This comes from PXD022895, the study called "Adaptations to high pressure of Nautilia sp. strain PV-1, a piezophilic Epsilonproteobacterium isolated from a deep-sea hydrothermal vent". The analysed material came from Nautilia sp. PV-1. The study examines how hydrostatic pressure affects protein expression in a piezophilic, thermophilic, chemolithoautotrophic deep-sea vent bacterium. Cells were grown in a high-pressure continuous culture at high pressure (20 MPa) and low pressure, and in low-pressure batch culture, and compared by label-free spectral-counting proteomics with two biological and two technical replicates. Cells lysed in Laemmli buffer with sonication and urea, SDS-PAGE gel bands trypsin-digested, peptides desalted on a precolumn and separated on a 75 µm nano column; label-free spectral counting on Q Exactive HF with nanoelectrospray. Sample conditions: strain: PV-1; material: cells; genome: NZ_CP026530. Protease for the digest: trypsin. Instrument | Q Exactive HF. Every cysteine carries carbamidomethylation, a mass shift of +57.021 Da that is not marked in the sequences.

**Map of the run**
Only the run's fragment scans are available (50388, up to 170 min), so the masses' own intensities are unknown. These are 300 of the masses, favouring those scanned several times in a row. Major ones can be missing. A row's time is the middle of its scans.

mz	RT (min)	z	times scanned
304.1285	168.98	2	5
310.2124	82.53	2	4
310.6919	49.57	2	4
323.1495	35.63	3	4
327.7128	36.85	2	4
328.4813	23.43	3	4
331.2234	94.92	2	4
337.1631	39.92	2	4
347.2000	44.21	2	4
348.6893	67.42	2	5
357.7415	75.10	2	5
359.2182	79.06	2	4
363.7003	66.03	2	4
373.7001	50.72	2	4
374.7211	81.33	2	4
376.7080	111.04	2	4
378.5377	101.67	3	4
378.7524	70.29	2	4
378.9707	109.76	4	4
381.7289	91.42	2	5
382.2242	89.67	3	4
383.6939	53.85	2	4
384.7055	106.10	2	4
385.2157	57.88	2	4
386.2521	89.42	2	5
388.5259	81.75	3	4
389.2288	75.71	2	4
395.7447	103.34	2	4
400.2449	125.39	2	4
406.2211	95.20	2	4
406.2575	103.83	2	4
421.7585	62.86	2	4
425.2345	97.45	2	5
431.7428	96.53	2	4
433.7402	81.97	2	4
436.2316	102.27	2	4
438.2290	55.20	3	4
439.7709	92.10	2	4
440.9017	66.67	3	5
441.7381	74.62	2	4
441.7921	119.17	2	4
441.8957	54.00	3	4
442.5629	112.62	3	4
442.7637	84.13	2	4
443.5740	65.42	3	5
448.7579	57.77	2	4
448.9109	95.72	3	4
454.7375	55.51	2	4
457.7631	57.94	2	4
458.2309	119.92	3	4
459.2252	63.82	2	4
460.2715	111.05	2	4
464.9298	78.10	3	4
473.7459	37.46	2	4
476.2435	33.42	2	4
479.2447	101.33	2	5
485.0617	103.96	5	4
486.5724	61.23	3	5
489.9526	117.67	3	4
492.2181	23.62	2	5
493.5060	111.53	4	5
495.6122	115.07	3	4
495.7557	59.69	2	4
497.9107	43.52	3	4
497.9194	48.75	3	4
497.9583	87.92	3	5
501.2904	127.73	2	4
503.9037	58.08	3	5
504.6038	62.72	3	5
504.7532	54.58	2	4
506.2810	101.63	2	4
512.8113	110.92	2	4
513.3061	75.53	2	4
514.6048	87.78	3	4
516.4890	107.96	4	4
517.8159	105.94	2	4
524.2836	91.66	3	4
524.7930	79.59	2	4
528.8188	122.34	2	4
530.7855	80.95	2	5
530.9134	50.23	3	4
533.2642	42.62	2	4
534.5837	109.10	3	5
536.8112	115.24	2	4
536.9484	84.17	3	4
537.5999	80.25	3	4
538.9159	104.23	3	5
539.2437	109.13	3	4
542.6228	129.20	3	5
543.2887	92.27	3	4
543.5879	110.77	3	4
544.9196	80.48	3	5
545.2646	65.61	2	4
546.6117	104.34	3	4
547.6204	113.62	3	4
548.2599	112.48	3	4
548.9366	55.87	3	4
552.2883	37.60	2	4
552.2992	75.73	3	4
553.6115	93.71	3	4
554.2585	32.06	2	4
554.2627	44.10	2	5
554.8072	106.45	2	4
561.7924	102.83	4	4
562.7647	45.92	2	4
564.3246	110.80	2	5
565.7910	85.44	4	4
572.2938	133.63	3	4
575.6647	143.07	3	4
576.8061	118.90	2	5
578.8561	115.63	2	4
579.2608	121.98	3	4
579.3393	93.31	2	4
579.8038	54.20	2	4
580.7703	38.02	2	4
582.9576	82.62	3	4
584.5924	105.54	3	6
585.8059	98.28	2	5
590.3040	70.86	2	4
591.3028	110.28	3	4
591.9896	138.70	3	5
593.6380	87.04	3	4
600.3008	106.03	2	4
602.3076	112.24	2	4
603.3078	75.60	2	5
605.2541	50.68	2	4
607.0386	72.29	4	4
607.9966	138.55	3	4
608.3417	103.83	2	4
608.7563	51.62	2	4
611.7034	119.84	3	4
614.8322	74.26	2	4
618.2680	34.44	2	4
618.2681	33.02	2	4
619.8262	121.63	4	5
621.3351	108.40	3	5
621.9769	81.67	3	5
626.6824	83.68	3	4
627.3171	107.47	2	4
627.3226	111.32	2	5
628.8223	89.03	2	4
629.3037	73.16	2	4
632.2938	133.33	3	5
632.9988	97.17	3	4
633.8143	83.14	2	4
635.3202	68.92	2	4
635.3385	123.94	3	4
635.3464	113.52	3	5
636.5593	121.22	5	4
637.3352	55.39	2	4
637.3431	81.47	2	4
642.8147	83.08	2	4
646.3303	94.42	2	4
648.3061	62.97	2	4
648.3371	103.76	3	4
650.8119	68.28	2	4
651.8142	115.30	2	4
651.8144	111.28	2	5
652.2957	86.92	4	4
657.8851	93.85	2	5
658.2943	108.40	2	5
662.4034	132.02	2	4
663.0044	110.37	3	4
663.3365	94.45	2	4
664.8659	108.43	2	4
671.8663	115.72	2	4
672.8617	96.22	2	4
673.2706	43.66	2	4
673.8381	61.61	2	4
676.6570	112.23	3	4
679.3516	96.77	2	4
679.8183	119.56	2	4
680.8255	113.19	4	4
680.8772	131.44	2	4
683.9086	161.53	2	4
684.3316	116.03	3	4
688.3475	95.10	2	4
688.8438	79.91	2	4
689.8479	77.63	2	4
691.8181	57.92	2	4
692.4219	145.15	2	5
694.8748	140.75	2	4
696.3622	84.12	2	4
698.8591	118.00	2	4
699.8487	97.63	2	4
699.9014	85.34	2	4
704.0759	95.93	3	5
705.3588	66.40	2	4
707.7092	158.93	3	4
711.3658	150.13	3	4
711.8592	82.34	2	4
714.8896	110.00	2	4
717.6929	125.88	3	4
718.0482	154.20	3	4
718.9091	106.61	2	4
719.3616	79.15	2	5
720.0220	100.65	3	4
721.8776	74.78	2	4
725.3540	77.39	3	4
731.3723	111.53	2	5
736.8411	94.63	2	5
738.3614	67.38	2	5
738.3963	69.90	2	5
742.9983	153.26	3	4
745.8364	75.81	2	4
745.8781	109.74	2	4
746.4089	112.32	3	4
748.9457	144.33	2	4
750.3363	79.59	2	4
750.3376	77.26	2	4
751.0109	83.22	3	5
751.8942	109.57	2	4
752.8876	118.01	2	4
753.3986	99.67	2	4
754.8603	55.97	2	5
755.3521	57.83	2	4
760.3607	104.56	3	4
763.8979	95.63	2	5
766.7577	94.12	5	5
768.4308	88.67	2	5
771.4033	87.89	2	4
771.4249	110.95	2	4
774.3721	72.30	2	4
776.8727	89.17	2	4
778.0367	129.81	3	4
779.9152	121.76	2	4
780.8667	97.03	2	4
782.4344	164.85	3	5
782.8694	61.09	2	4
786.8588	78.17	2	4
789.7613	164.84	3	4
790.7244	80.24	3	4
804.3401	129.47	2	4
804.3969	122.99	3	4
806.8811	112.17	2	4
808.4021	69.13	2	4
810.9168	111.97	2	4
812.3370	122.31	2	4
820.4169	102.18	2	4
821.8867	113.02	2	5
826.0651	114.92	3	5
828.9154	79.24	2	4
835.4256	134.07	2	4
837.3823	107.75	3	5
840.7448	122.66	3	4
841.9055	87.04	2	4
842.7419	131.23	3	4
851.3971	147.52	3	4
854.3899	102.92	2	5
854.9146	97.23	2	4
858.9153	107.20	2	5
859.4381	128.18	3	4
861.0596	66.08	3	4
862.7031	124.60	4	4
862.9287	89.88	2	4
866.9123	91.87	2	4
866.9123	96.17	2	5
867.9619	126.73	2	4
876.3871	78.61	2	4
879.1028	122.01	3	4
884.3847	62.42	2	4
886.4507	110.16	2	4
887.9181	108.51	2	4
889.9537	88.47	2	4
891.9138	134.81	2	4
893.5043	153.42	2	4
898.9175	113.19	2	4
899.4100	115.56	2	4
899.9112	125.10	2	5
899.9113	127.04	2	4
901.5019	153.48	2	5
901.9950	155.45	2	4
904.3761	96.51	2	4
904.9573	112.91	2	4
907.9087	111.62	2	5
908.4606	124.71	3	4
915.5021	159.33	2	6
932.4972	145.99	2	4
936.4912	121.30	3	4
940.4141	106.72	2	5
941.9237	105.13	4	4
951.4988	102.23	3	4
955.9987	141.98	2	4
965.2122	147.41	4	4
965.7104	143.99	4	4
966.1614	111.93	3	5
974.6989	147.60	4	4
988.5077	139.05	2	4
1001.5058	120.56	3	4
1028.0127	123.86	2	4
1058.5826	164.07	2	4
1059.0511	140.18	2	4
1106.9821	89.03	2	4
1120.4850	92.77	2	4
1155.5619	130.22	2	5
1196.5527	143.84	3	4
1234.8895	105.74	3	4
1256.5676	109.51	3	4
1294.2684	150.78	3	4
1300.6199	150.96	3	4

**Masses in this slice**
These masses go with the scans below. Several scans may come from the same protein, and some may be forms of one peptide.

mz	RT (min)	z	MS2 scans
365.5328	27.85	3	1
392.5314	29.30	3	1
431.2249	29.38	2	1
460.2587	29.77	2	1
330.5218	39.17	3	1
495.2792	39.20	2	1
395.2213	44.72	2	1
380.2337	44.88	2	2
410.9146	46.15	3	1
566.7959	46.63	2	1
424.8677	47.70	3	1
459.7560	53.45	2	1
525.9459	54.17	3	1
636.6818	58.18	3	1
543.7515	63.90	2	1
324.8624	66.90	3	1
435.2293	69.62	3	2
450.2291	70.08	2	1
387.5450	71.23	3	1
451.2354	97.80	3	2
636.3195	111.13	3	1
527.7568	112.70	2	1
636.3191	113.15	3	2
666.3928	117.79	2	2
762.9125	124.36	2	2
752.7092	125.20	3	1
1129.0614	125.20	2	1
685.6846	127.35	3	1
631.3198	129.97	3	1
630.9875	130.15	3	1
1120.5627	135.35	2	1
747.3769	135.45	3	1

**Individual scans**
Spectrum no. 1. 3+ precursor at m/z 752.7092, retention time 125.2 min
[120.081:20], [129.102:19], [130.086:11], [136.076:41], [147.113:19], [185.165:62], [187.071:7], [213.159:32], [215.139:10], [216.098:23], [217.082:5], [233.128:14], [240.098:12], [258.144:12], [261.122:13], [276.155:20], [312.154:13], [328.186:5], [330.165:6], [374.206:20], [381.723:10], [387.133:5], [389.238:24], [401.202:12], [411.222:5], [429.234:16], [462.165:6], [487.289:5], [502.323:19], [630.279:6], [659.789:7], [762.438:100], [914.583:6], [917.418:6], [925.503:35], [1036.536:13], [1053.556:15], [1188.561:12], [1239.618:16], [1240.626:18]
Putative peptide: IVDTLAEQM[Oxidation]GEQYPYLLEK
Probability: 0.99
From: Alanine--tRNA ligase (alaS, B9L7F6, Nautilia profundicola)
Assigned peaks: 762.438 is y6; 185.165 is a2; 136.076 is Y immonium; 925.503 is y7; 213.159 is b2; 389.238 is y3; 374.206 is int PYL; 276.155 is y2; 129.102 is y1-H2O; 147.113 is y1; 502.323 is y4; 1240.626 is y10 iso1; 429.234 is b4; 1239.618 is y10; 1053.556 is y8; 233.128 is int YP-CO; 261.122 is int YP; 312.154 is int DTL-H2O; 1036.536 is y8-NH3; 401.202 is int DTLA; 258.144 is y2-H2O; 130.086 is y1-NH3; 381.723 is y6 2+; 215.139 is int TL; 187.071 is int GE; 330.165 is int DTL; 462.165 is int EQM[Oxidation]G; 411.222 is b4-H2O; 217.082 is int DT; 487.289 is int PYLL; 328.186 is b3

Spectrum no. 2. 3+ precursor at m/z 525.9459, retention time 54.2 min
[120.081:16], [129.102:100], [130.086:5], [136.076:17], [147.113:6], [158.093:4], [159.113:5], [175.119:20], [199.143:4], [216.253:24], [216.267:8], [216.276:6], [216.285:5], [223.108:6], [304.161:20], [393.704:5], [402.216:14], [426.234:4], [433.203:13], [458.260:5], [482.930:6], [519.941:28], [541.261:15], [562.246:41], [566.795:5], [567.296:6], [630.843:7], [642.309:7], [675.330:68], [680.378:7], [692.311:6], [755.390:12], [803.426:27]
Putative peptide: ESVKDTIKLEEER
Probability: 0.99
From: Alanine--tRNA ligase (alaS, B9L7F6, Nautilia profundicola)
Assigned peaks: 675.330 is y5; 562.246 is y4; 519.941 is precursor-H2O 3+; 803.426 is y6; 304.161 is y2; 175.119 is y1; 541.261 is b5-H2O; 402.216 is y6 2+; 433.203 is y3; 755.390 is b7-H2O; 680.378 is y11 2+; 630.843 is y10 2+; 642.309 is b6-H2O; 482.930 is y12 3+; 567.296 is y9 2+ iso1; 566.795 is y9 2+; 458.260 is int KDTI; 393.704 is y6-NH3 2+; 158.093 is y1-NH3; 426.234 is b4-H2O

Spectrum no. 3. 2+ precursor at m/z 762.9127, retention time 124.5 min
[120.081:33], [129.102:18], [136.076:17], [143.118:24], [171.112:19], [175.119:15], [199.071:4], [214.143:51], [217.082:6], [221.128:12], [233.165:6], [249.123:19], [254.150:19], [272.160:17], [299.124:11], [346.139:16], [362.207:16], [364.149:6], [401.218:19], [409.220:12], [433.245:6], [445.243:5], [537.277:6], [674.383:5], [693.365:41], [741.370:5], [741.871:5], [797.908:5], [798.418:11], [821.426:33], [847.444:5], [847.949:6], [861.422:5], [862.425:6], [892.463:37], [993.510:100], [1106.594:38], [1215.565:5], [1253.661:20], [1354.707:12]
Putative peptide: AVTFLTAQGVQFSR
Probability: 0.99
From: Alanine--tRNA ligase (alaS, B9L7F6, Nautilia profundicola)
Assigned peaks: 993.510 is y9; 693.365 is y6; 1106.594 is y10; 892.463 is y8; 120.081 is F immonium; 821.426 is y7; 143.118 is a2; 1253.661 is y11; 171.112 is b2; 254.150 is b3-H2O; 401.218 is b4-H2O; 249.123 is int TF; 272.160 is b3; 362.207 is int TFL; 175.119 is y1; 409.220 is y3; 221.128 is int TF-CO; 1354.707 is y12; 537.277 is y4; 433.245 is int FLTA

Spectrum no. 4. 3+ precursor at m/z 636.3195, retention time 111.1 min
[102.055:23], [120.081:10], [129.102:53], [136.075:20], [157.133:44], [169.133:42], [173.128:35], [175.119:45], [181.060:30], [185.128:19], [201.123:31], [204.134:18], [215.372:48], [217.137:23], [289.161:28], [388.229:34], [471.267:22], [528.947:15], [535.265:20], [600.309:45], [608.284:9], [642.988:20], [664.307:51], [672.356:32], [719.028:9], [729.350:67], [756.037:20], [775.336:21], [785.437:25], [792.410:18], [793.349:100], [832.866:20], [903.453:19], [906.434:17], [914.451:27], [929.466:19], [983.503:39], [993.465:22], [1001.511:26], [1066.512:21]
Putative peptide: ALTKEELESIEEM[Oxidation]VNR
Probability: 0.99
From: Alanine--tRNA ligase (alaS, B9L7F6, Nautilia profundicola)
Assigned peaks: 793.349 is y6; 729.350 is y6-CH4SO; 664.307 is y5; 175.119 is y1; 600.309 is y5-CH4SO; 157.133 is a2; 983.503 is b9-H2O; 173.128 is int SI-CO; 388.229 is y3; 672.356 is b6; 201.123 is int SI; 289.161 is y2; 1001.511 is b9; 785.437 is b7; 102.055 is E immonium; 993.465 is y8; 471.267 is y4-CH4SO; 775.336 is y6-H2O; 535.265 is y4; 929.466 is y8-CH4SO; 185.128 is b2; 906.434 is y7

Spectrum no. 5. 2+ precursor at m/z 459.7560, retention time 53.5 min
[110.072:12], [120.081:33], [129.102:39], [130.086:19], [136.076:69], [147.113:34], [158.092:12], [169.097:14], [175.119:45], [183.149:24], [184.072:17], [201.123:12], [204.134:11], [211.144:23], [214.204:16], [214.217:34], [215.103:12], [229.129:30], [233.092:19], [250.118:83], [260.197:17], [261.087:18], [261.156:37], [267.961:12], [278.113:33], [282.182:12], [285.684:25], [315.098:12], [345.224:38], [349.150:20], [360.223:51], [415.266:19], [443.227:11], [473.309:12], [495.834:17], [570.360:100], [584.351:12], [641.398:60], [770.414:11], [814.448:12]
Putative peptide: NYAPIVGGK
Probability: 0.99
From: Alanine--tRNA ligase (alaS, B9L7F6, Nautilia profundicola)
Assigned peaks: 570.360 is y6; 250.118 is a2; 136.076 is Y immonium; 641.398 is y7; 360.223 is y4; 129.102 is y1-H2O; 261.156 is y3; 147.113 is y1; 278.113 is b2; 285.684 is y6 2+; 183.149 is int PI-CO; 211.144 is int PI; 349.150 is b3; 130.086 is y1-NH3; 261.087 is b2-NH3; 169.097 is int AP; 473.309 is y5; 282.182 is int API; 204.134 is y2

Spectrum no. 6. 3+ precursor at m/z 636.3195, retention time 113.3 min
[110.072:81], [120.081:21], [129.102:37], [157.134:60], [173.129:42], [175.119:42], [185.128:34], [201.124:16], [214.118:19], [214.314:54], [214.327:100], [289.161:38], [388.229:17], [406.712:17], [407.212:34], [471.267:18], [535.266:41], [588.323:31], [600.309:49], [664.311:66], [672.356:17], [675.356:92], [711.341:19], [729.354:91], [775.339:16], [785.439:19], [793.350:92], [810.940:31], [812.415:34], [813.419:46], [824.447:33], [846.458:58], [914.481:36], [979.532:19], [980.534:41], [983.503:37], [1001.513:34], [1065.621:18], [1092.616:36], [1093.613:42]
Same precursor as scan 4, but 2 min later. Shared peaks include that scan's b7, b9, y1, y2, y3, y4, y5 and y6.
Putative peptide: ALTKEELESIEEM[Oxidation]VNR
Probability: 0.99
From: Alanine--tRNA ligase (alaS, B9L7F6, Nautilia profundicola)
Assigned peaks: 793.350 is y6; 729.354 is y6-CH4SO; 664.311 is y5; 157.134 is a2; 600.309 is y5-CH4SO; 175.119 is y1; 535.266 is y4; 289.161 is y2; 983.503 is b9-H2O; 914.481 is b8; 185.128 is b2; 1001.513 is b9; 785.439 is b7; 471.267 is y4-CH4SO; 388.229 is y3; 672.356 is b6; 775.339 is y6-H2O
Likely co-fragmented peptide: GGVALRPGDGVIHSWLNR (3+, m/z 635.35): 214.118 is b3; 588.323 is y4; 675.356 is y5; 812.415 is y6; 979.532 is b11; 1092.616 is b12

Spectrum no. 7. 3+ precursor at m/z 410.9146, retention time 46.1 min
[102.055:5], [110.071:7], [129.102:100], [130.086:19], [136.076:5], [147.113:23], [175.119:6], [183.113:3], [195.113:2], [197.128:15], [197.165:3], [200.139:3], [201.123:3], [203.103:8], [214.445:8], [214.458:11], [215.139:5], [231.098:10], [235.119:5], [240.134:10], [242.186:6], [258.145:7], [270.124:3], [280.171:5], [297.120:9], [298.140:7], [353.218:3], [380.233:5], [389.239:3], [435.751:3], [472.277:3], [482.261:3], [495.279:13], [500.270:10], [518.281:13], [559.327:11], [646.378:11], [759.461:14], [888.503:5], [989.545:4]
Putative peptide: LKTEIKELEK
Probability: 0.99
From: Alanine--tRNA ligase (alaS, B9L7F6, Nautilia profundicola)
Assigned peaks: 129.102 is y1-H2O; 147.113 is y1; 130.086 is y1-NH3; 759.461 is y6; 518.281 is y4; 495.279 is y8 2+; 559.327 is y9 2+; 646.378 is y5; 500.270 is y4-H2O; 258.145 is y2-H2O; 242.186 is b2; 380.233 is y6 2+; 102.055 is E immonium; 888.503 is y7; 989.545 is y8; 472.277 is b4; 435.751 is y7-H2O 2+; 389.239 is y3

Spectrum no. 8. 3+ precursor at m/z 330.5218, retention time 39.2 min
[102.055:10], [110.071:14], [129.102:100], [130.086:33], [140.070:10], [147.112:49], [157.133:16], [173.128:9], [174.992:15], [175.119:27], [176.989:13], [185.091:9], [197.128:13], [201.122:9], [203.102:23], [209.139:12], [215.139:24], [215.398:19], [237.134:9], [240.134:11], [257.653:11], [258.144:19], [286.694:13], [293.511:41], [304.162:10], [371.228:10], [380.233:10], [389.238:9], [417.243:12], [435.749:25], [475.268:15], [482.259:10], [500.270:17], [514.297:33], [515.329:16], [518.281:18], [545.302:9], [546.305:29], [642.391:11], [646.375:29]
Against scan 7, this peptide measures about 241.18 Da lighter. The peaks in common include scan 7's y1, y3, y4, y5 and y6 2+.
Putative peptide: TEIKELEK
Probability: 0.99
From: Alanine--tRNA ligase (alaS, B9L7F6, Nautilia profundicola)
Assigned peaks: 129.102 is y1-H2O; 147.112 is y1; 130.086 is y1-NH3; 646.375 is y5; 435.749 is y7-H2O 2+; 203.102 is a2; 258.144 is y2-H2O; 518.281 is y4; 500.270 is y4-H2O; 102.055 is E immonium; 371.228 is y3-H2O; 380.233 is y6 2+; 389.238 is y3

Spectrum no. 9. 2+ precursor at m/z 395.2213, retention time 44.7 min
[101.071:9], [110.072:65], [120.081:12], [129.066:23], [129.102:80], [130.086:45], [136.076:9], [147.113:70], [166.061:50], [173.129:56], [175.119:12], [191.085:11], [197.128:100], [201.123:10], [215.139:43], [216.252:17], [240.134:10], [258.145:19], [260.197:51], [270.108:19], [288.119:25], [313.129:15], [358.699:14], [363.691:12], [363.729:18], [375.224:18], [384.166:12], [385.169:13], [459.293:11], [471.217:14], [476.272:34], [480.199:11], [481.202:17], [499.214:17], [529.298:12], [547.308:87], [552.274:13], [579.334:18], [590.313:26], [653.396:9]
Putative peptide: EIATDLK
Probability: 0.90
From: Alanine--tRNA ligase (alaS, B9L7F6, Nautilia profundicola)
Assigned peaks: 547.308 is y5; 129.102 is y1-H2O; 147.113 is y1; 260.197 is y2; 130.086 is y1-NH3; 215.139 is a2; 476.272 is y4; 288.119 is int ATD; 270.108 is int ATD-H2O; 375.224 is y3; 529.298 is y5-H2O

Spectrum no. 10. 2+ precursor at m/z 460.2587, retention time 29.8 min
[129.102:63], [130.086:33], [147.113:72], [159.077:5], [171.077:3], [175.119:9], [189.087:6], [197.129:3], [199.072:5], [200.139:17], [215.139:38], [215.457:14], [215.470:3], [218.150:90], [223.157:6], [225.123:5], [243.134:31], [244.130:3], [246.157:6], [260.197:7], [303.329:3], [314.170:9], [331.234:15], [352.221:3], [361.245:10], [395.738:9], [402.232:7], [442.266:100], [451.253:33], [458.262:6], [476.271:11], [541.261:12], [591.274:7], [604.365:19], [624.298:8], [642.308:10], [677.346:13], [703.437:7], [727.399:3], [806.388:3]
Putative peptide: ESVKDTIK
Probability: 0.99
From: Alanine--tRNA ligase (alaS, B9L7F6, Nautilia profundicola)
Assigned peaks: 147.113 is y1; 129.102 is y1-H2O; 451.253 is precursor-H2O 2+; 130.086 is y1-NH3; 604.365 is y5; 541.261 is b5-H2O; 476.271 is y4; 361.245 is y3; 642.308 is b6-H2O; 395.738 is y7 2+; 260.197 is y2; 703.437 is y6; 458.262 is y4-H2O; 189.087 is a2; 199.072 is b2-H2O; 352.221 is y6 2+

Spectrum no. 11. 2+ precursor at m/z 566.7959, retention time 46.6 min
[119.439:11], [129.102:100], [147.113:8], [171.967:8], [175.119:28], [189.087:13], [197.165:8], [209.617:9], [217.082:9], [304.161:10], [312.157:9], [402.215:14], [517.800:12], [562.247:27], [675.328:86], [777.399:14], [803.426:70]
Against scan 2, the neutral mass is about 443.24 Da lighter. Shared peaks include scan 2's y1, y2, y4, y5, y6 and y6 2+.
Putative peptide: DTIKLEEER
Probability: 0.99
From: Alanine--tRNA ligase (alaS, B9L7F6, Nautilia profundicola)
Assigned peaks: 675.328 is y5; 803.426 is y6; 175.119 is y1; 562.247 is y4; 402.215 is y6 2+; 189.087 is a2; 304.161 is y2; 217.082 is b2; 312.157 is b3-H2O

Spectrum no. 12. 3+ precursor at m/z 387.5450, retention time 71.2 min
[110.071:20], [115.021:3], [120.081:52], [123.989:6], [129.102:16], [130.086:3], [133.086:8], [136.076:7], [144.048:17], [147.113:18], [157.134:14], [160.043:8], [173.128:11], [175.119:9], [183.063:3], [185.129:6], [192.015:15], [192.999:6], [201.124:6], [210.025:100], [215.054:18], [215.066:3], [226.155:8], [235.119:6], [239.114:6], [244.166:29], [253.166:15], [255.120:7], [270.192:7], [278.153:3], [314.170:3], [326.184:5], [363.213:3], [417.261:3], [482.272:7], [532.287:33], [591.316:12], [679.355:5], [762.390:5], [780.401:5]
Putative peptide: LRFDFTHPK
Probability: 0.99
From: Alanine--tRNA ligase (alaS, B9L7F6, Nautilia profundicola)
Assigned peaks: 120.081 is F immonium; 532.287 is b4; 244.166 is y2; 110.071 is H immonium; 147.113 is y1; 129.102 is y1-H2O; 253.166 is b2-NH3; 226.155 is y2-H2O; 482.272 is y4; 270.192 is b2; 762.390 is b6-H2O; 780.401 is b6; 679.355 is b5; 130.086 is y1-NH3; 417.261 is b3; 363.213 is y3-H2O

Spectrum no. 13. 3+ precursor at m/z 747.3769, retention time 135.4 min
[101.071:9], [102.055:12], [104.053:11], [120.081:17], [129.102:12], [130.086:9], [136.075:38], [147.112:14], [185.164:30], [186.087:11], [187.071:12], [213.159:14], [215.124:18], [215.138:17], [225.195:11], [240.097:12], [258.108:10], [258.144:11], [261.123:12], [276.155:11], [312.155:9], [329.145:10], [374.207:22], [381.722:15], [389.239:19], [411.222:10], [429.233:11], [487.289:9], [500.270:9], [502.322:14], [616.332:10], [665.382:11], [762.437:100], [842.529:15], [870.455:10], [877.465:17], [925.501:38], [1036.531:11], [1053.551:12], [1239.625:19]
Compared with scan 1, the neutral mass is about 16.00 Da lighter. Shared peaks include that scan's y2, y3, y4, y6, y6 2+, y7, y8 and y10.
Putative peptide: IVDTLAEQMGEQYPYLLEK
Probability: 0.99
From: Alanine--tRNA ligase (alaS, B9L7F6, Nautilia profundicola)
Assigned peaks: 762.437 is y6; 136.075 is Y immonium; 925.501 is y7; 185.164 is a2; 374.207 is int PYL; 1239.625 is y10; 389.239 is y3; 215.138 is int TL; 381.722 is y6 2+; 502.322 is y4; 213.159 is b2; 147.112 is y1; 102.055 is E immonium; 261.123 is int YP; 240.097 is int EQ-H2O; 187.071 is int GE; 129.102 is y1-H2O; 1053.551 is y8; 104.053 is M immonium; 258.144 is y2-H2O; 276.155 is y2; 429.233 is b4; 665.382 is y5; 1036.531 is y8-NH3; 411.222 is b4-H2O; 329.145 is int AEQ; 616.332 is int PYLLE; 870.455 is b8; 258.108 is int EQ; 130.086 is y1-NH3; 101.071 is Q immonium; 487.289 is int PYLL

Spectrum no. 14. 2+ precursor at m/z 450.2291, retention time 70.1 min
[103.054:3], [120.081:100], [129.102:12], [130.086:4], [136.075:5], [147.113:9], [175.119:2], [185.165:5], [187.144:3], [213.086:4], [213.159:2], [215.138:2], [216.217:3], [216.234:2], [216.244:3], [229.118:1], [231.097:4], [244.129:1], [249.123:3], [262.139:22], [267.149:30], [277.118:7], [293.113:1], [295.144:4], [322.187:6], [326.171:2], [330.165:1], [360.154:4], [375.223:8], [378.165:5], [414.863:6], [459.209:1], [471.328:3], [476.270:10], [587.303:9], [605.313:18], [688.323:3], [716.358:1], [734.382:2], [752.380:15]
Putative peptide: FFETIDK
Probability: 0.99
From: Alanine--tRNA ligase (alaS, B9L7F6, Nautilia profundicola)
Assigned peaks: 120.081 is F immonium; 267.149 is a2; 262.139 is y2; 605.313 is y5; 752.380 is y6; 129.102 is y1-H2O; 476.270 is y4; 147.113 is y1; 587.303 is y5-H2O; 375.223 is y3; 277.118 is int FE; 378.165 is int FET; 360.154 is int FET-H2O; 213.086 is int ET-H2O; 295.144 is b2; 231.097 is int ET; 130.086 is y1-NH3; 249.123 is int FE-CO; 187.144 is int TI-CO; 215.138 is int TI; 330.165 is int TID; 459.209 is int ETID; 244.129 is y2-H2O; 229.118 is int ID

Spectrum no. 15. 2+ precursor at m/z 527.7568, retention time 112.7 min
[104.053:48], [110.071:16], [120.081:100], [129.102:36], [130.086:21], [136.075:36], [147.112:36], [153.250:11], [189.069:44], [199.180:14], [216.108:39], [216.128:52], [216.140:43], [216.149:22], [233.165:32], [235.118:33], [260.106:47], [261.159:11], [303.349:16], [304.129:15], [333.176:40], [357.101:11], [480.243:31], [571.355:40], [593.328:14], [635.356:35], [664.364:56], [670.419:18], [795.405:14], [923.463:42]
Putative peptide: MGAMALFGEK
Probability: 0.99
From: Alanine--tRNA ligase (alaS, B9L7F6, Nautilia profundicola)
Assigned peaks: 120.081 is F immonium; 664.364 is y6; 104.053 is M immonium; 260.106 is b3; 189.069 is b2; 923.463 is y9; 333.176 is y3; 129.102 is y1-H2O; 147.112 is y1; 233.165 is int LF-CO; 480.243 is y4; 130.086 is y1-NH3; 795.405 is y7; 593.328 is y5; 261.159 is int LF

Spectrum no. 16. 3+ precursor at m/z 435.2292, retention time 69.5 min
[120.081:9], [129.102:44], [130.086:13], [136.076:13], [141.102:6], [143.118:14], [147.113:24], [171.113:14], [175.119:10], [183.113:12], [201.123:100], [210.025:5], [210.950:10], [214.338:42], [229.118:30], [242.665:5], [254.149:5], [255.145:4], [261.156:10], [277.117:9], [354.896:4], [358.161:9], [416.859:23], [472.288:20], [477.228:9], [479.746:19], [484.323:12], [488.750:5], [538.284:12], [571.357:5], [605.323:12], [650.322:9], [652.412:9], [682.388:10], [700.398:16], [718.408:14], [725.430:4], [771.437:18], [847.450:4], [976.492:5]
Putative peptide: DLVEEIKSENK
Probability: 0.99
From: Alanine--tRNA ligase (alaS, B9L7F6, Nautilia profundicola)
Assigned peaks: 201.123 is a2; 129.102 is y1-H2O; 229.118 is b2; 147.113 is y1; 479.746 is y8-H2O 2+; 700.398 is y6-H2O; 718.408 is y6; 130.086 is y1-NH3; 538.284 is y9 2+; 605.323 is y5; 261.156 is y2; 477.228 is y4; 358.161 is int VEE; 488.750 is y8 2+; 976.492 is y8; 847.450 is y7

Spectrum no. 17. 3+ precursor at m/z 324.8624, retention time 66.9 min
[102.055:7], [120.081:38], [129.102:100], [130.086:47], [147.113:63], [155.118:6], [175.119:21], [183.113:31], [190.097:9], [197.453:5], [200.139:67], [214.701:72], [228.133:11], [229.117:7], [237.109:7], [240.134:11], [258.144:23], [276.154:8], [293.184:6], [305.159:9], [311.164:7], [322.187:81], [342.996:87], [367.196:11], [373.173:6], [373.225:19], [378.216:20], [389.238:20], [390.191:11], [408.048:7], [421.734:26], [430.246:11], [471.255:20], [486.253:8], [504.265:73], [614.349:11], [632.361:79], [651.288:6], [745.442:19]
Putative peptide: INLKDLEK
Probability: 0.99
From: Alanine--tRNA ligase (alaS, B9L7F6, Nautilia profundicola)
Assigned peaks: 129.102 is y1-H2O; 632.361 is y5; 504.265 is y4; 200.139 is a2; 147.113 is y1; 130.086 is y1-NH3; 421.734 is y7-NH3 2+; 258.144 is y2-H2O; 389.238 is y3; 471.255 is int NLKD; 373.225 is y6 2+; 745.442 is y6; 430.246 is y7 2+; 614.349 is y5-H2O; 228.133 is b2; 276.154 is y2; 486.253 is y4-H2O; 229.117 is int DL; 102.055 is E immonium

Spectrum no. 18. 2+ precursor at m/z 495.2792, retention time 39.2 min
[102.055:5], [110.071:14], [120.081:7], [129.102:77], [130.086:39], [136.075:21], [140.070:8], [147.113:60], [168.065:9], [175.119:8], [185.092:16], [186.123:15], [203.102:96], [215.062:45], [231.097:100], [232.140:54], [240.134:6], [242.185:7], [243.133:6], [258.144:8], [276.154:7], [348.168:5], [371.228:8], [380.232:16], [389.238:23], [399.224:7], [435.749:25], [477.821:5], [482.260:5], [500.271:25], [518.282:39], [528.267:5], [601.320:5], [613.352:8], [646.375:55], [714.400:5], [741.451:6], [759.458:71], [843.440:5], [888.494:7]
The same neutral mass as scan 8, in a different charge state and at about the same time. Recurring here: that scan's y1, y3, y4, y5 and y6 2+.
Putative peptide: TEIKELEK
Probability: 0.99
From: Alanine--tRNA ligase (alaS, B9L7F6, Nautilia profundicola)
Assigned peaks: 231.097 is b2; 203.102 is a2; 129.102 is y1-H2O; 759.458 is y6; 147.113 is y1; 646.375 is y5; 130.086 is y1-NH3; 518.282 is y4; 500.271 is y4-H2O; 435.749 is y7-H2O 2+; 389.238 is y3; 380.232 is y6 2+; 371.228 is y3-H2O; 258.144 is y2-H2O; 276.154 is y2; 242.185 is int IK; 888.494 is y7; 741.451 is y6-H2O; 243.133 is int EI; 102.055 is E immonium; 714.400 is b6; 601.320 is b5; 843.440 is b7

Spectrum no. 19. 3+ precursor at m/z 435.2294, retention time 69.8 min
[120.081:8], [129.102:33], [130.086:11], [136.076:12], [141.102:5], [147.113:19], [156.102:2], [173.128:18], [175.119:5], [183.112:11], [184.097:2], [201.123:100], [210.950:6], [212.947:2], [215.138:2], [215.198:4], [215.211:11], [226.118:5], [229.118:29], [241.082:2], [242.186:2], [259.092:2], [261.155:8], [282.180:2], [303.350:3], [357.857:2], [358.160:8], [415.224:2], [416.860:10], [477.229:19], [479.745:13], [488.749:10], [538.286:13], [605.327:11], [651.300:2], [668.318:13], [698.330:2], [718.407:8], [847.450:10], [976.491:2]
Same precursor as scan 16 and at about the same time. Recurring here: that scan's y2, y4, y5, y6, y7, y8, y8 2+ and y9 2+.
Putative peptide: DLVEEIKSENK
Probability: 0.99
From: Alanine--tRNA ligase (alaS, B9L7F6, Nautilia profundicola)
Assigned peaks: 201.123 is a2; 129.102 is y1-H2O; 229.118 is b2; 147.113 is y1; 477.229 is y4; 479.745 is y8-H2O 2+; 538.286 is y9 2+; 605.327 is y5; 130.086 is y1-NH3; 488.749 is y8 2+; 847.450 is y7; 261.155 is y2; 358.160 is int VEE; 718.407 is y6; 241.082 is int EE-H2O; 976.491 is y8; 415.224 is y7-H2O 2+; 242.186 is int IK; 259.092 is int EE

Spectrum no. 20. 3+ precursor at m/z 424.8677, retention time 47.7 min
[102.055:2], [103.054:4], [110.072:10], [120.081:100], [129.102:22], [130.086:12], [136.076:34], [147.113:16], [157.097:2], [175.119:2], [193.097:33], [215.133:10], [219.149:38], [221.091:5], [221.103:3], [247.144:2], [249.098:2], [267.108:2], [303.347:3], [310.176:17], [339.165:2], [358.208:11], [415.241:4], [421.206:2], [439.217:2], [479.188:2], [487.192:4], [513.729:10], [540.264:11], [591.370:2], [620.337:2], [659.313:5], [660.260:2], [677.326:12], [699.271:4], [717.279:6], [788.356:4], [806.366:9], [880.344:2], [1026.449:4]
Putative peptide: FVGYEHTEYK
Probability: 0.99
From: Alanine--tRNA ligase (alaS, B9L7F6, Nautilia profundicola)
Assigned peaks: 120.081 is F immonium; 219.149 is a2; 136.076 is Y immonium; 193.097 is int GY-CO; 129.102 is y1-H2O; 310.176 is y2; 147.113 is y1; 130.086 is y1-NH3; 677.326 is y5; 540.264 is y4; 513.729 is y8 2+; 110.072 is H immonium; 806.366 is y6; 221.091 is int GY; 659.313 is y5-H2O; 487.192 is int GYEH; 788.356 is y6-H2O; 1026.449 is y8; 267.108 is int EH; 339.165 is y5 2+; 421.206 is y3-H2O; 157.097 is int VG; 439.217 is y3; 247.144 is b2; 102.055 is E immonium; 249.098 is int EH-H2O

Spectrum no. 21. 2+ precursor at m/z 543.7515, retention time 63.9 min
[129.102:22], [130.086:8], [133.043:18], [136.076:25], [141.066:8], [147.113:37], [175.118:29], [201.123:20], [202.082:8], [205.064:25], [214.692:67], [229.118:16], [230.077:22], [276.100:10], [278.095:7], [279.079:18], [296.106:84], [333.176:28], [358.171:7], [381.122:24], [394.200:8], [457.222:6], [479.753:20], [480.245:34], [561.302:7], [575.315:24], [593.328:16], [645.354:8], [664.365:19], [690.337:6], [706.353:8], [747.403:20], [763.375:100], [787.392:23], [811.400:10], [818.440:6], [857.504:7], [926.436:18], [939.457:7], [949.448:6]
Against scan 15, the neutral mass is about 31.99 Da heavier. Shared peaks include that scan's y1, y3, y4, y5 and y6.
Putative peptide: M[Oxidation]GAM[Oxidation]ALFGEK
Probability: 0.99
From: Alanine--tRNA ligase (alaS, B9L7F6, Nautilia profundicola)
Assigned peaks: 147.113 is y1; 480.245 is y4; 333.176 is y3; 205.064 is b2; 575.315 is y5-H2O; 129.102 is y1-H2O; 747.403 is y7-CH4SO; 664.365 is y6; 593.328 is y5; 276.100 is b3; 811.400 is y7; 141.066 is b2-CH4SO; 130.086 is y1-NH3; 939.457 is y9; 818.440 is y8-CH4SO
Likely co-fragmented peptide: CYGMSLAER (2+, m/z 543.74): 175.118 is y1; 381.122 is b3; 706.353 is y6; 763.375 is y7; 926.436 is y8

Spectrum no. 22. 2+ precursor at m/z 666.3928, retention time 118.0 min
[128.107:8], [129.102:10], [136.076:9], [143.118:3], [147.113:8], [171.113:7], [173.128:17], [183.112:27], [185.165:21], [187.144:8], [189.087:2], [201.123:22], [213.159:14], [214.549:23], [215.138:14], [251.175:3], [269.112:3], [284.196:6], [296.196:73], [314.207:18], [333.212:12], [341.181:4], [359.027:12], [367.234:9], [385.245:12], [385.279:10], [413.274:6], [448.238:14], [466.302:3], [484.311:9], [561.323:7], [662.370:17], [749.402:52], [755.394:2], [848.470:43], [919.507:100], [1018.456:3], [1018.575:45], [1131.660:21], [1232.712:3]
Putative peptide: not identified

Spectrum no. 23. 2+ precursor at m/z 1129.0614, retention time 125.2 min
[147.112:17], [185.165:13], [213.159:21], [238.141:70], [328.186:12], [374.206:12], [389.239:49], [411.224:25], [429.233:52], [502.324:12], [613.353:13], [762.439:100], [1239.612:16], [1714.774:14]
Putative peptide: IVDTLAEQM[Oxidation]GEQYPYLLEK with an M+1 precursor
Probability: 0.99
From: Alanine--tRNA ligase (alaS, B9L7F6, Nautilia profundicola)
Assigned peaks: 762.439 is y6; 429.233 is b4; 389.239 is y3; 411.224 is b4-H2O; 213.159 is b2; 147.112 is y1; 1239.612 is y10; 613.353 is b6; 185.165 is a2; 502.324 is y4; 374.206 is int PYL; 328.186 is b3

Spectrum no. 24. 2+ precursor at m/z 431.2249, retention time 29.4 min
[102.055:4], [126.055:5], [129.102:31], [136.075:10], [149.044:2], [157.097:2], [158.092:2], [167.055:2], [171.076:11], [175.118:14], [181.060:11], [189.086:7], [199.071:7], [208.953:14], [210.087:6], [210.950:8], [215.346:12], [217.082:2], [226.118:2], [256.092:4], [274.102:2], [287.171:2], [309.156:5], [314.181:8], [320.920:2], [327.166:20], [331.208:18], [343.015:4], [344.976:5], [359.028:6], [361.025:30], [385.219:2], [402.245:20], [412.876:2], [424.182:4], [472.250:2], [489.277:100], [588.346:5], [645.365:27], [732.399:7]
Putative peptide: ESGVSAGVR
Probability: 0.99
From: Alanine--tRNA ligase (alaS, B9L7F6, Nautilia profundicola)
Assigned peaks: 489.277 is y5; 129.102 is int GV-CO; 645.365 is y7; 402.245 is y4; 331.208 is y3; 175.118 is y1; 314.181 is y3-NH3; 199.071 is b2-H2O; 189.086 is a2; 732.399 is y8; 588.346 is y6; 102.055 is a1; 256.092 is b3-H2O; 158.092 is y1-NH3; 157.097 is int GV; 274.102 is b3; 385.219 is y4-NH3; 472.250 is y5-NH3; 217.082 is b2

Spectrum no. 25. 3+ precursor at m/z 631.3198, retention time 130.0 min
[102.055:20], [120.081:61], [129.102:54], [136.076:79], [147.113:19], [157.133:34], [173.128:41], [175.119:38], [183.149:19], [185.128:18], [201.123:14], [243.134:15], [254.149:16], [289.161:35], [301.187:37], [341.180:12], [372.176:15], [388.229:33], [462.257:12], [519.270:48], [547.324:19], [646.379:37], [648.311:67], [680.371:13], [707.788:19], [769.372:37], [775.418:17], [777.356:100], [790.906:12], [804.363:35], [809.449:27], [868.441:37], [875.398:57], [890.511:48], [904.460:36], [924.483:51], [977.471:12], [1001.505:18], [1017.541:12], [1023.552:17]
Putative peptide: ALTKEELESIEEMVNR with an M+1 precursor
Probability: 0.99
From: Alanine--tRNA ligase (alaS, B9L7F6, Nautilia profundicola)
Assigned peaks: 777.356 is y6; 648.311 is y5; 519.270 is y4; 175.119 is y1; 289.161 is y2; 157.133 is a2; 388.229 is y3; 102.055 is E immonium; 185.128 is b2; 1001.505 is b9; 372.176 is int EEL; 977.471 is y8

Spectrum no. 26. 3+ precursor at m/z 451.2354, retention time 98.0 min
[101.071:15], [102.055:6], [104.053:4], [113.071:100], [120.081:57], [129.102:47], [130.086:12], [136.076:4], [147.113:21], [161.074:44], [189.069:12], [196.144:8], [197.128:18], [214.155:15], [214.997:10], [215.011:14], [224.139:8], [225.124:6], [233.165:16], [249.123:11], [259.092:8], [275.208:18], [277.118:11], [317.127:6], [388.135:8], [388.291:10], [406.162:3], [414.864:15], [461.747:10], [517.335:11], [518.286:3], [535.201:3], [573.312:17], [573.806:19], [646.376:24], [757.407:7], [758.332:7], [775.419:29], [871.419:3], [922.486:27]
Putative peptide: GMQLFEEELKK
Probability: 0.99
From: Alanine--tRNA ligase (alaS, B9L7F6, Nautilia profundicola)
Assigned peaks: 120.081 is F immonium; 129.102 is y1-H2O; 161.074 is a2; 775.419 is y6; 922.486 is y7; 646.376 is y5; 147.113 is y1; 573.806 is y9-NH3 2+; 275.208 is y2; 573.312 is y9-H2O 2+; 101.071 is Q immonium; 189.069 is b2; 130.086 is y1-NH3; 277.118 is int FE; 517.335 is y4; 249.123 is int FE-CO; 461.747 is y7 2+; 388.291 is y3; 388.135 is int EEE; 259.092 is int EE; 757.407 is y6-H2O; 102.055 is E immonium; 317.127 is b3; 104.053 is M immonium; 535.201 is int FEEE; 518.286 is y8 2+; 406.162 is int FEE

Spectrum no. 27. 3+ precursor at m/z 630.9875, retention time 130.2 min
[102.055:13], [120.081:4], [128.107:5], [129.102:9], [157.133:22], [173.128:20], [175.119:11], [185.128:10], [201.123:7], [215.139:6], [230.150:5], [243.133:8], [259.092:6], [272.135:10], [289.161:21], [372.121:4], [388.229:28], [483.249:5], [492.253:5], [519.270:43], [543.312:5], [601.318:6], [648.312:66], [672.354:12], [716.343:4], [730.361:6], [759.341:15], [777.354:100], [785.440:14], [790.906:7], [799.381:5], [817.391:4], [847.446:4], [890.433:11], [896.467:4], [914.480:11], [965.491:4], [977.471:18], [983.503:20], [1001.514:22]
Against scan 4, the neutral mass is about 16.00 Da lighter. Shared peaks include scan 4's b2, b6, b7, b9, y1, y2 and y3. Shifted by that mass: that scan's y4 to 519.270, y5 to 648.312, y6 to 777.354, y7 to 890.433, y8 to 977.471.
Putative peptide: ALTKEELESIEEMVNR
Probability: 0.99
From: Alanine--tRNA ligase (alaS, B9L7F6, Nautilia profundicola)
Assigned peaks: 777.354 is y6; 648.312 is y5; 519.270 is y4; 388.229 is y3; 157.133 is a2; 1001.514 is b9; 289.161 is y2; 983.503 is b9-H2O; 173.128 is int SI-CO; 977.471 is y8; 759.341 is y6-H2O; 785.440 is b7; 102.055 is E immonium; 672.354 is b6; 175.119 is y1; 890.433 is y7; 914.480 is b8; 185.128 is b2; 272.135 is y2-NH3; 243.133 is int EL; 201.123 is int SI; 259.092 is int EE; 215.139 is int LT; 230.150 is int TK; 492.253 is b9-H2O 2+; 543.312 is b5; 896.467 is b8-H2O

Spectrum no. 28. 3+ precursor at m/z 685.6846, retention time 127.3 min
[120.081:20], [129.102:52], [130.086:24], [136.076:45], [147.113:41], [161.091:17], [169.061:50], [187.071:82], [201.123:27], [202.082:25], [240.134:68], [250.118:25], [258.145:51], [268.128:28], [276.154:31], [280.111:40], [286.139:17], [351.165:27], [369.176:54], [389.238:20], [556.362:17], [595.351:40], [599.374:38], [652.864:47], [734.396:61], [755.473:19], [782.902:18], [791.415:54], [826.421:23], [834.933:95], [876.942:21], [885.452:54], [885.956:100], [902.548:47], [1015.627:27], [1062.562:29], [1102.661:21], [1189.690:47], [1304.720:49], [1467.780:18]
Putative peptide: EGVTSNYDSSIFRPLLEK
Probability: 0.99
From: Alanine--tRNA ligase (alaS, B9L7F6, Nautilia profundicola)
Assigned peaks: 885.956 is y15 2+ iso1; 834.933 is y14 2+; 187.071 is b2; 734.396 is y12 2+; 791.415 is y13 2+; 885.452 is y15 2+; 369.176 is b4-H2O; 129.102 is y1-H2O; 258.145 is a3; 169.061 is b2-H2O; 1304.720 is y11; 652.864 is y11 2+; 1189.690 is y10; 902.548 is y7; 136.076 is Y immonium; 147.113 is y1; 595.351 is y10 2+; 599.374 is y5; 276.154 is y2; 268.128 is b3-H2O; 201.123 is int VT; 1015.627 is y8; 202.082 is int SN; 130.086 is y1-NH3; 826.421 is y14-NH3 2+; 1102.661 is y9; 876.942 is y15-NH3 2+; 120.081 is F immonium; 389.238 is y3; 755.473 is y6; 1467.780 is y12; 782.902 is y13-NH3 2+; 286.139 is b3

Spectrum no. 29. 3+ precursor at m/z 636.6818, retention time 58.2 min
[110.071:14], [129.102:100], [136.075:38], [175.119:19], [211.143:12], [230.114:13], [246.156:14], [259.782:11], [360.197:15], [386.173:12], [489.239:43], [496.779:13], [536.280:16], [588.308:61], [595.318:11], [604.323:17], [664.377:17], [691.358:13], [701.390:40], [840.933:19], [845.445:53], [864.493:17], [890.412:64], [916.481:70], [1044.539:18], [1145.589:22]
Putative peptide: KVLGEHVTQAGSLVEANR
Probability: 0.99
From: Alanine--tRNA ligase (alaS, B9L7F6, Nautilia profundicola)
Assigned peaks: 916.481 is y9; 588.308 is y5; 845.445 is y8; 489.239 is y4; 701.390 is y6; 1145.589 is y11; 175.119 is y1; 840.933 is y16 2+; 1044.539 is y10; 604.323 is b12 2+; 664.377 is b6; 864.493 is b8; 360.197 is y3; 110.071 is H immonium; 691.358 is y13 2+; 496.779 is b9 2+; 230.114 is int TQ; 211.143 is b2-NH3; 595.318 is b12-H2O 2+

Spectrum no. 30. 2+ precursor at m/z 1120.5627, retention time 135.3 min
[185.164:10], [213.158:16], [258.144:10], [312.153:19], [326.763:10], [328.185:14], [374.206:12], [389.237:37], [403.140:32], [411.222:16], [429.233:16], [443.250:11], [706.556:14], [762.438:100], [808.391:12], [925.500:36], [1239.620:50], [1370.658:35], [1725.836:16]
The same neutral mass as scan 13, in a different charge state and at about the same time. Shared peaks include scan 13's b2, b4, y3, y6, y7 and y10.
Putative peptide: IVDTLAEQMGEQYPYLLEK
Probability: 0.90
From: Alanine--tRNA ligase (alaS, B9L7F6, Nautilia profundicola)
Assigned peaks: 762.438 is y6; 1239.620 is y10; 389.237 is y3; 925.500 is y7; 1370.658 is y11; 429.233 is b4; 411.222 is b4-H2O; 213.158 is b2; 328.185 is b3; 374.206 is int PYL; 258.144 is y2-H2O; 185.164 is a2

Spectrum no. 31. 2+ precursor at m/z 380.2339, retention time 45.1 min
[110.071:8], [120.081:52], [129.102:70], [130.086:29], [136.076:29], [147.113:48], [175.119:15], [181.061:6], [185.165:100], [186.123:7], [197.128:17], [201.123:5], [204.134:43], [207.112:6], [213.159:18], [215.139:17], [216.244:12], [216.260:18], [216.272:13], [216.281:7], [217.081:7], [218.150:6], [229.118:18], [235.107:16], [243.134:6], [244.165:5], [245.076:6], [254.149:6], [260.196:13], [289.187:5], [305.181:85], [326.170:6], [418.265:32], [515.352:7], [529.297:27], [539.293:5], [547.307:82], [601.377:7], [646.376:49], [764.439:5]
Putative peptide: IVEITGK
Probability: 0.85
Runners-up: LVELTGK 0.10
From: Alanine--tRNA ligase (alaS, B9L7F6, Nautilia profundicola)
Assigned peaks (best match): 185.165 is a2; 305.181 is y3; 547.307 is y5; 129.102 is y1-H2O; 646.376 is y6; 147.113 is y1; 204.134 is y2; 418.265 is y4; 130.086 is y1-NH3; 529.297 is y5-H2O; 213.159 is b2; 229.118 is int VE; 215.139 is int IT; 197.128 is int IT-H2O; 186.123 is y2-H2O; 243.134 is int EI; 201.123 is y4-NH3 2+

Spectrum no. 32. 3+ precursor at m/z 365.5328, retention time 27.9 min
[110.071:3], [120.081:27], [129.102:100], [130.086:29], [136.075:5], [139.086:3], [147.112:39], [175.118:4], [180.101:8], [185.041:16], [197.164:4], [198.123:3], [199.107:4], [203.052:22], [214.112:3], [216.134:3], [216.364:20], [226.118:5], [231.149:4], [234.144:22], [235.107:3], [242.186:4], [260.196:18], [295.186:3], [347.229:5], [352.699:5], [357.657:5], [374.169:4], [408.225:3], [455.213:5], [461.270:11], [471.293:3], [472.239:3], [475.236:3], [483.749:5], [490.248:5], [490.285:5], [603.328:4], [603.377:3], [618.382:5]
Putative peptide: KFDDKNLSK
Probability: 0.99
From: Alanine--tRNA ligase (alaS, B9L7F6, Nautilia profundicola)
Assigned peaks: 129.102 is y1-H2O; 147.112 is y1; 130.086 is y1-NH3; 120.081 is F immonium; 234.144 is y2; 461.270 is y4; 483.749 is y8 2+; 347.229 is y3; 352.699 is y6 2+; 374.169 is b3-NH3; 475.236 is y8-NH3 2+; 216.134 is y2-H2O; 295.186 is y5 2+

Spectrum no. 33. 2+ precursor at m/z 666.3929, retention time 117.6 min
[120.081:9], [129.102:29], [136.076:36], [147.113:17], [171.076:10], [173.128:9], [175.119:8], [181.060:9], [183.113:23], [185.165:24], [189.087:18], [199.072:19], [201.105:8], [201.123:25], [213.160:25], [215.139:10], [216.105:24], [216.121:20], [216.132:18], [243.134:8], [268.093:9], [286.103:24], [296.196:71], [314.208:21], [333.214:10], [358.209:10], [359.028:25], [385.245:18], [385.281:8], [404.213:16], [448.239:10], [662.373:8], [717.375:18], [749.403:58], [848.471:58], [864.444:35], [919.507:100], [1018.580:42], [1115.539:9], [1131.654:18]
Putative peptide: no peptide assigned

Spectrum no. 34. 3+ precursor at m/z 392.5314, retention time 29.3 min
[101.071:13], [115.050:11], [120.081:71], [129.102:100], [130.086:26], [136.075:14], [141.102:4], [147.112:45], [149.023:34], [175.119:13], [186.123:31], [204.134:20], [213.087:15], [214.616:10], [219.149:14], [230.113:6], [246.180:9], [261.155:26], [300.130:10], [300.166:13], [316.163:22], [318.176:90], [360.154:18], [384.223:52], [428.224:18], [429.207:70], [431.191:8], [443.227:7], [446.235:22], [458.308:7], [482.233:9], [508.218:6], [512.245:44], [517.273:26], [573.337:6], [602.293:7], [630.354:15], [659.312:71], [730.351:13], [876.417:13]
Putative peptide: GGGKPDFAQGGGK
Probability: 0.99
From: Alanine--tRNA ligase (alaS, B9L7F6, Nautilia profundicola)
Assigned peaks: 129.102 is y1-H2O; 318.176 is y4; 120.081 is F immonium; 659.312 is b7; 429.207 is y5-NH3; 147.112 is y1; 512.245 is b6; 186.123 is y2-H2O; 517.273 is y6; 261.155 is y3; 130.086 is y1-NH3; 446.235 is y5; 204.134 is y2; 360.154 is int PDF; 213.087 is int PD; 730.351 is b8; 300.166 is b4; 101.071 is Q immonium; 876.417 is y9; 115.050 is b2; 300.130 is int QGGG; 431.191 is int PDFA

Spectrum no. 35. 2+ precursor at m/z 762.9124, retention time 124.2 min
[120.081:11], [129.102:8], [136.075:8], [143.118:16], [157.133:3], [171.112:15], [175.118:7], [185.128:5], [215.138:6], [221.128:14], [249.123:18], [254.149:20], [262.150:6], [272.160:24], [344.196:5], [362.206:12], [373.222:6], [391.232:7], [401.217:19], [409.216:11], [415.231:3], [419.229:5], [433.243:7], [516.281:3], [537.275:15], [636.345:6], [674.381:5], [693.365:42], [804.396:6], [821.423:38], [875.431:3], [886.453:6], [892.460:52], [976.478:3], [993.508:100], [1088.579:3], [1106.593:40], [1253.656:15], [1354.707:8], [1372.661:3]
The same precursor as scan 3 and at about the same time. Recurring here: that scan's y4, y6, y7, y8, y9, y10, y11 and y12.
Putative peptide: AVTFLTAQGVQFSR
Probability: 0.99
From: Alanine--tRNA ligase (alaS, B9L7F6, Nautilia profundicola)
Assigned peaks: 993.508 is y9; 892.460 is y8; 693.365 is y6; 1106.593 is y10; 821.423 is y7; 272.160 is b3; 254.149 is b3-H2O; 401.217 is b4-H2O; 249.123 is int TF; 143.118 is a2; 171.112 is b2; 1253.656 is y11; 537.275 is y4; 221.128 is int TF-CO; 362.206 is int TFL; 409.216 is y3; 120.081 is F immonium; 1354.707 is y12; 175.118 is y1; 391.232 is a4; 433.243 is int FLTA; 804.396 is y7-NH3; 262.150 is y2; 215.138 is int LT; 636.345 is y5; 419.229 is b4; 344.196 is int TFL-H2O; 1088.579 is y10-H2O; 875.431 is y8-NH3; 976.478 is y9-NH3

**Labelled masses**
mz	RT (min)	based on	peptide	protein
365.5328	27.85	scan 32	KFDDKNLSK	alaS
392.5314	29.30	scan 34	GGGKPDFAQGGGK	alaS
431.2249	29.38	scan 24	ESGVSAGVR	alaS
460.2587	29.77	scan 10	ESVKDTIK	alaS
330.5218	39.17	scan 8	TEIKELEK	alaS
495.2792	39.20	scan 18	TEIKELEK	alaS
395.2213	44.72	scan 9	EIATDLK	alaS
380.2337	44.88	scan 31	IVEITGK	alaS
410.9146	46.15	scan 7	LKTEIKELEK	alaS
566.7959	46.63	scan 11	DTIKLEEER	alaS
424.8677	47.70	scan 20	FVGYEHTEYK	alaS
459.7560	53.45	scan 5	NYAPIVGGK	alaS
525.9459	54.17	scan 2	ESVKDTIKLEEER	alaS
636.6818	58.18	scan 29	KVLGEHVTQAGSLVEANR	alaS
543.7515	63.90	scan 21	M[Oxidation]GAM[Oxidation]ALFGEK	alaS
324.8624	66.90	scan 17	INLKDLEK	alaS
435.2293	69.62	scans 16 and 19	DLVEEIKSENK	alaS
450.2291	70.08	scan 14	FFETIDK	alaS
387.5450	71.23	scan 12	LRFDFTHPK	alaS
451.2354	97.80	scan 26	GMQLFEEELKK	alaS
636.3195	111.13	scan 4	ALTKEELESIEEM[Oxidation]VNR	alaS
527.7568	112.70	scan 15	MGAMALFGEK	alaS
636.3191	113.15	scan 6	ALTKEELESIEEM[Oxidation]VNR	alaS
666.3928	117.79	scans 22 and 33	unassigned	-
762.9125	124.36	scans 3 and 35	AVTFLTAQGVQFSR	alaS
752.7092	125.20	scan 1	IVDTLAEQM[Oxidation]GEQYPYLLEK	alaS
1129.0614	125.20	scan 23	IVDTLAEQM[Oxidation]GEQYPYLLEK with an M+1 precursor	alaS
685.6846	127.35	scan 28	EGVTSNYDSSIFRPLLEK	alaS
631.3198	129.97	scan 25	ALTKEELESIEEMVNR with an M+1 precursor	alaS
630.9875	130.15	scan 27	ALTKEELESIEEMVNR	alaS
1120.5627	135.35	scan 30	IVDTLAEQMGEQYPYLLEK	alaS
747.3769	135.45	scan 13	IVDTLAEQMGEQYPYLLEK	alaS

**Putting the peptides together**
- Scans 1, 2, 3, 4, 5, 6, 7, 8, 9, 10, 11, 12, 13, 14, 15, 16, 17, 18, 19, 20, 21, 23, 24, 25, 26, 27, 28, 29, 30, 31, 32, 34 and 35: 23 peptides of Alanine--tRNA ligase (alaS, B9L7F6, Nautilia profundicola). These scans cover residues 233-257, 277-290, 321-339, 341-371, 435-442, 448-457, 523-531, 570-612, 633-642, 679-687, 706-716, 734-743, 771-777 and 814-835 of its 853 residues.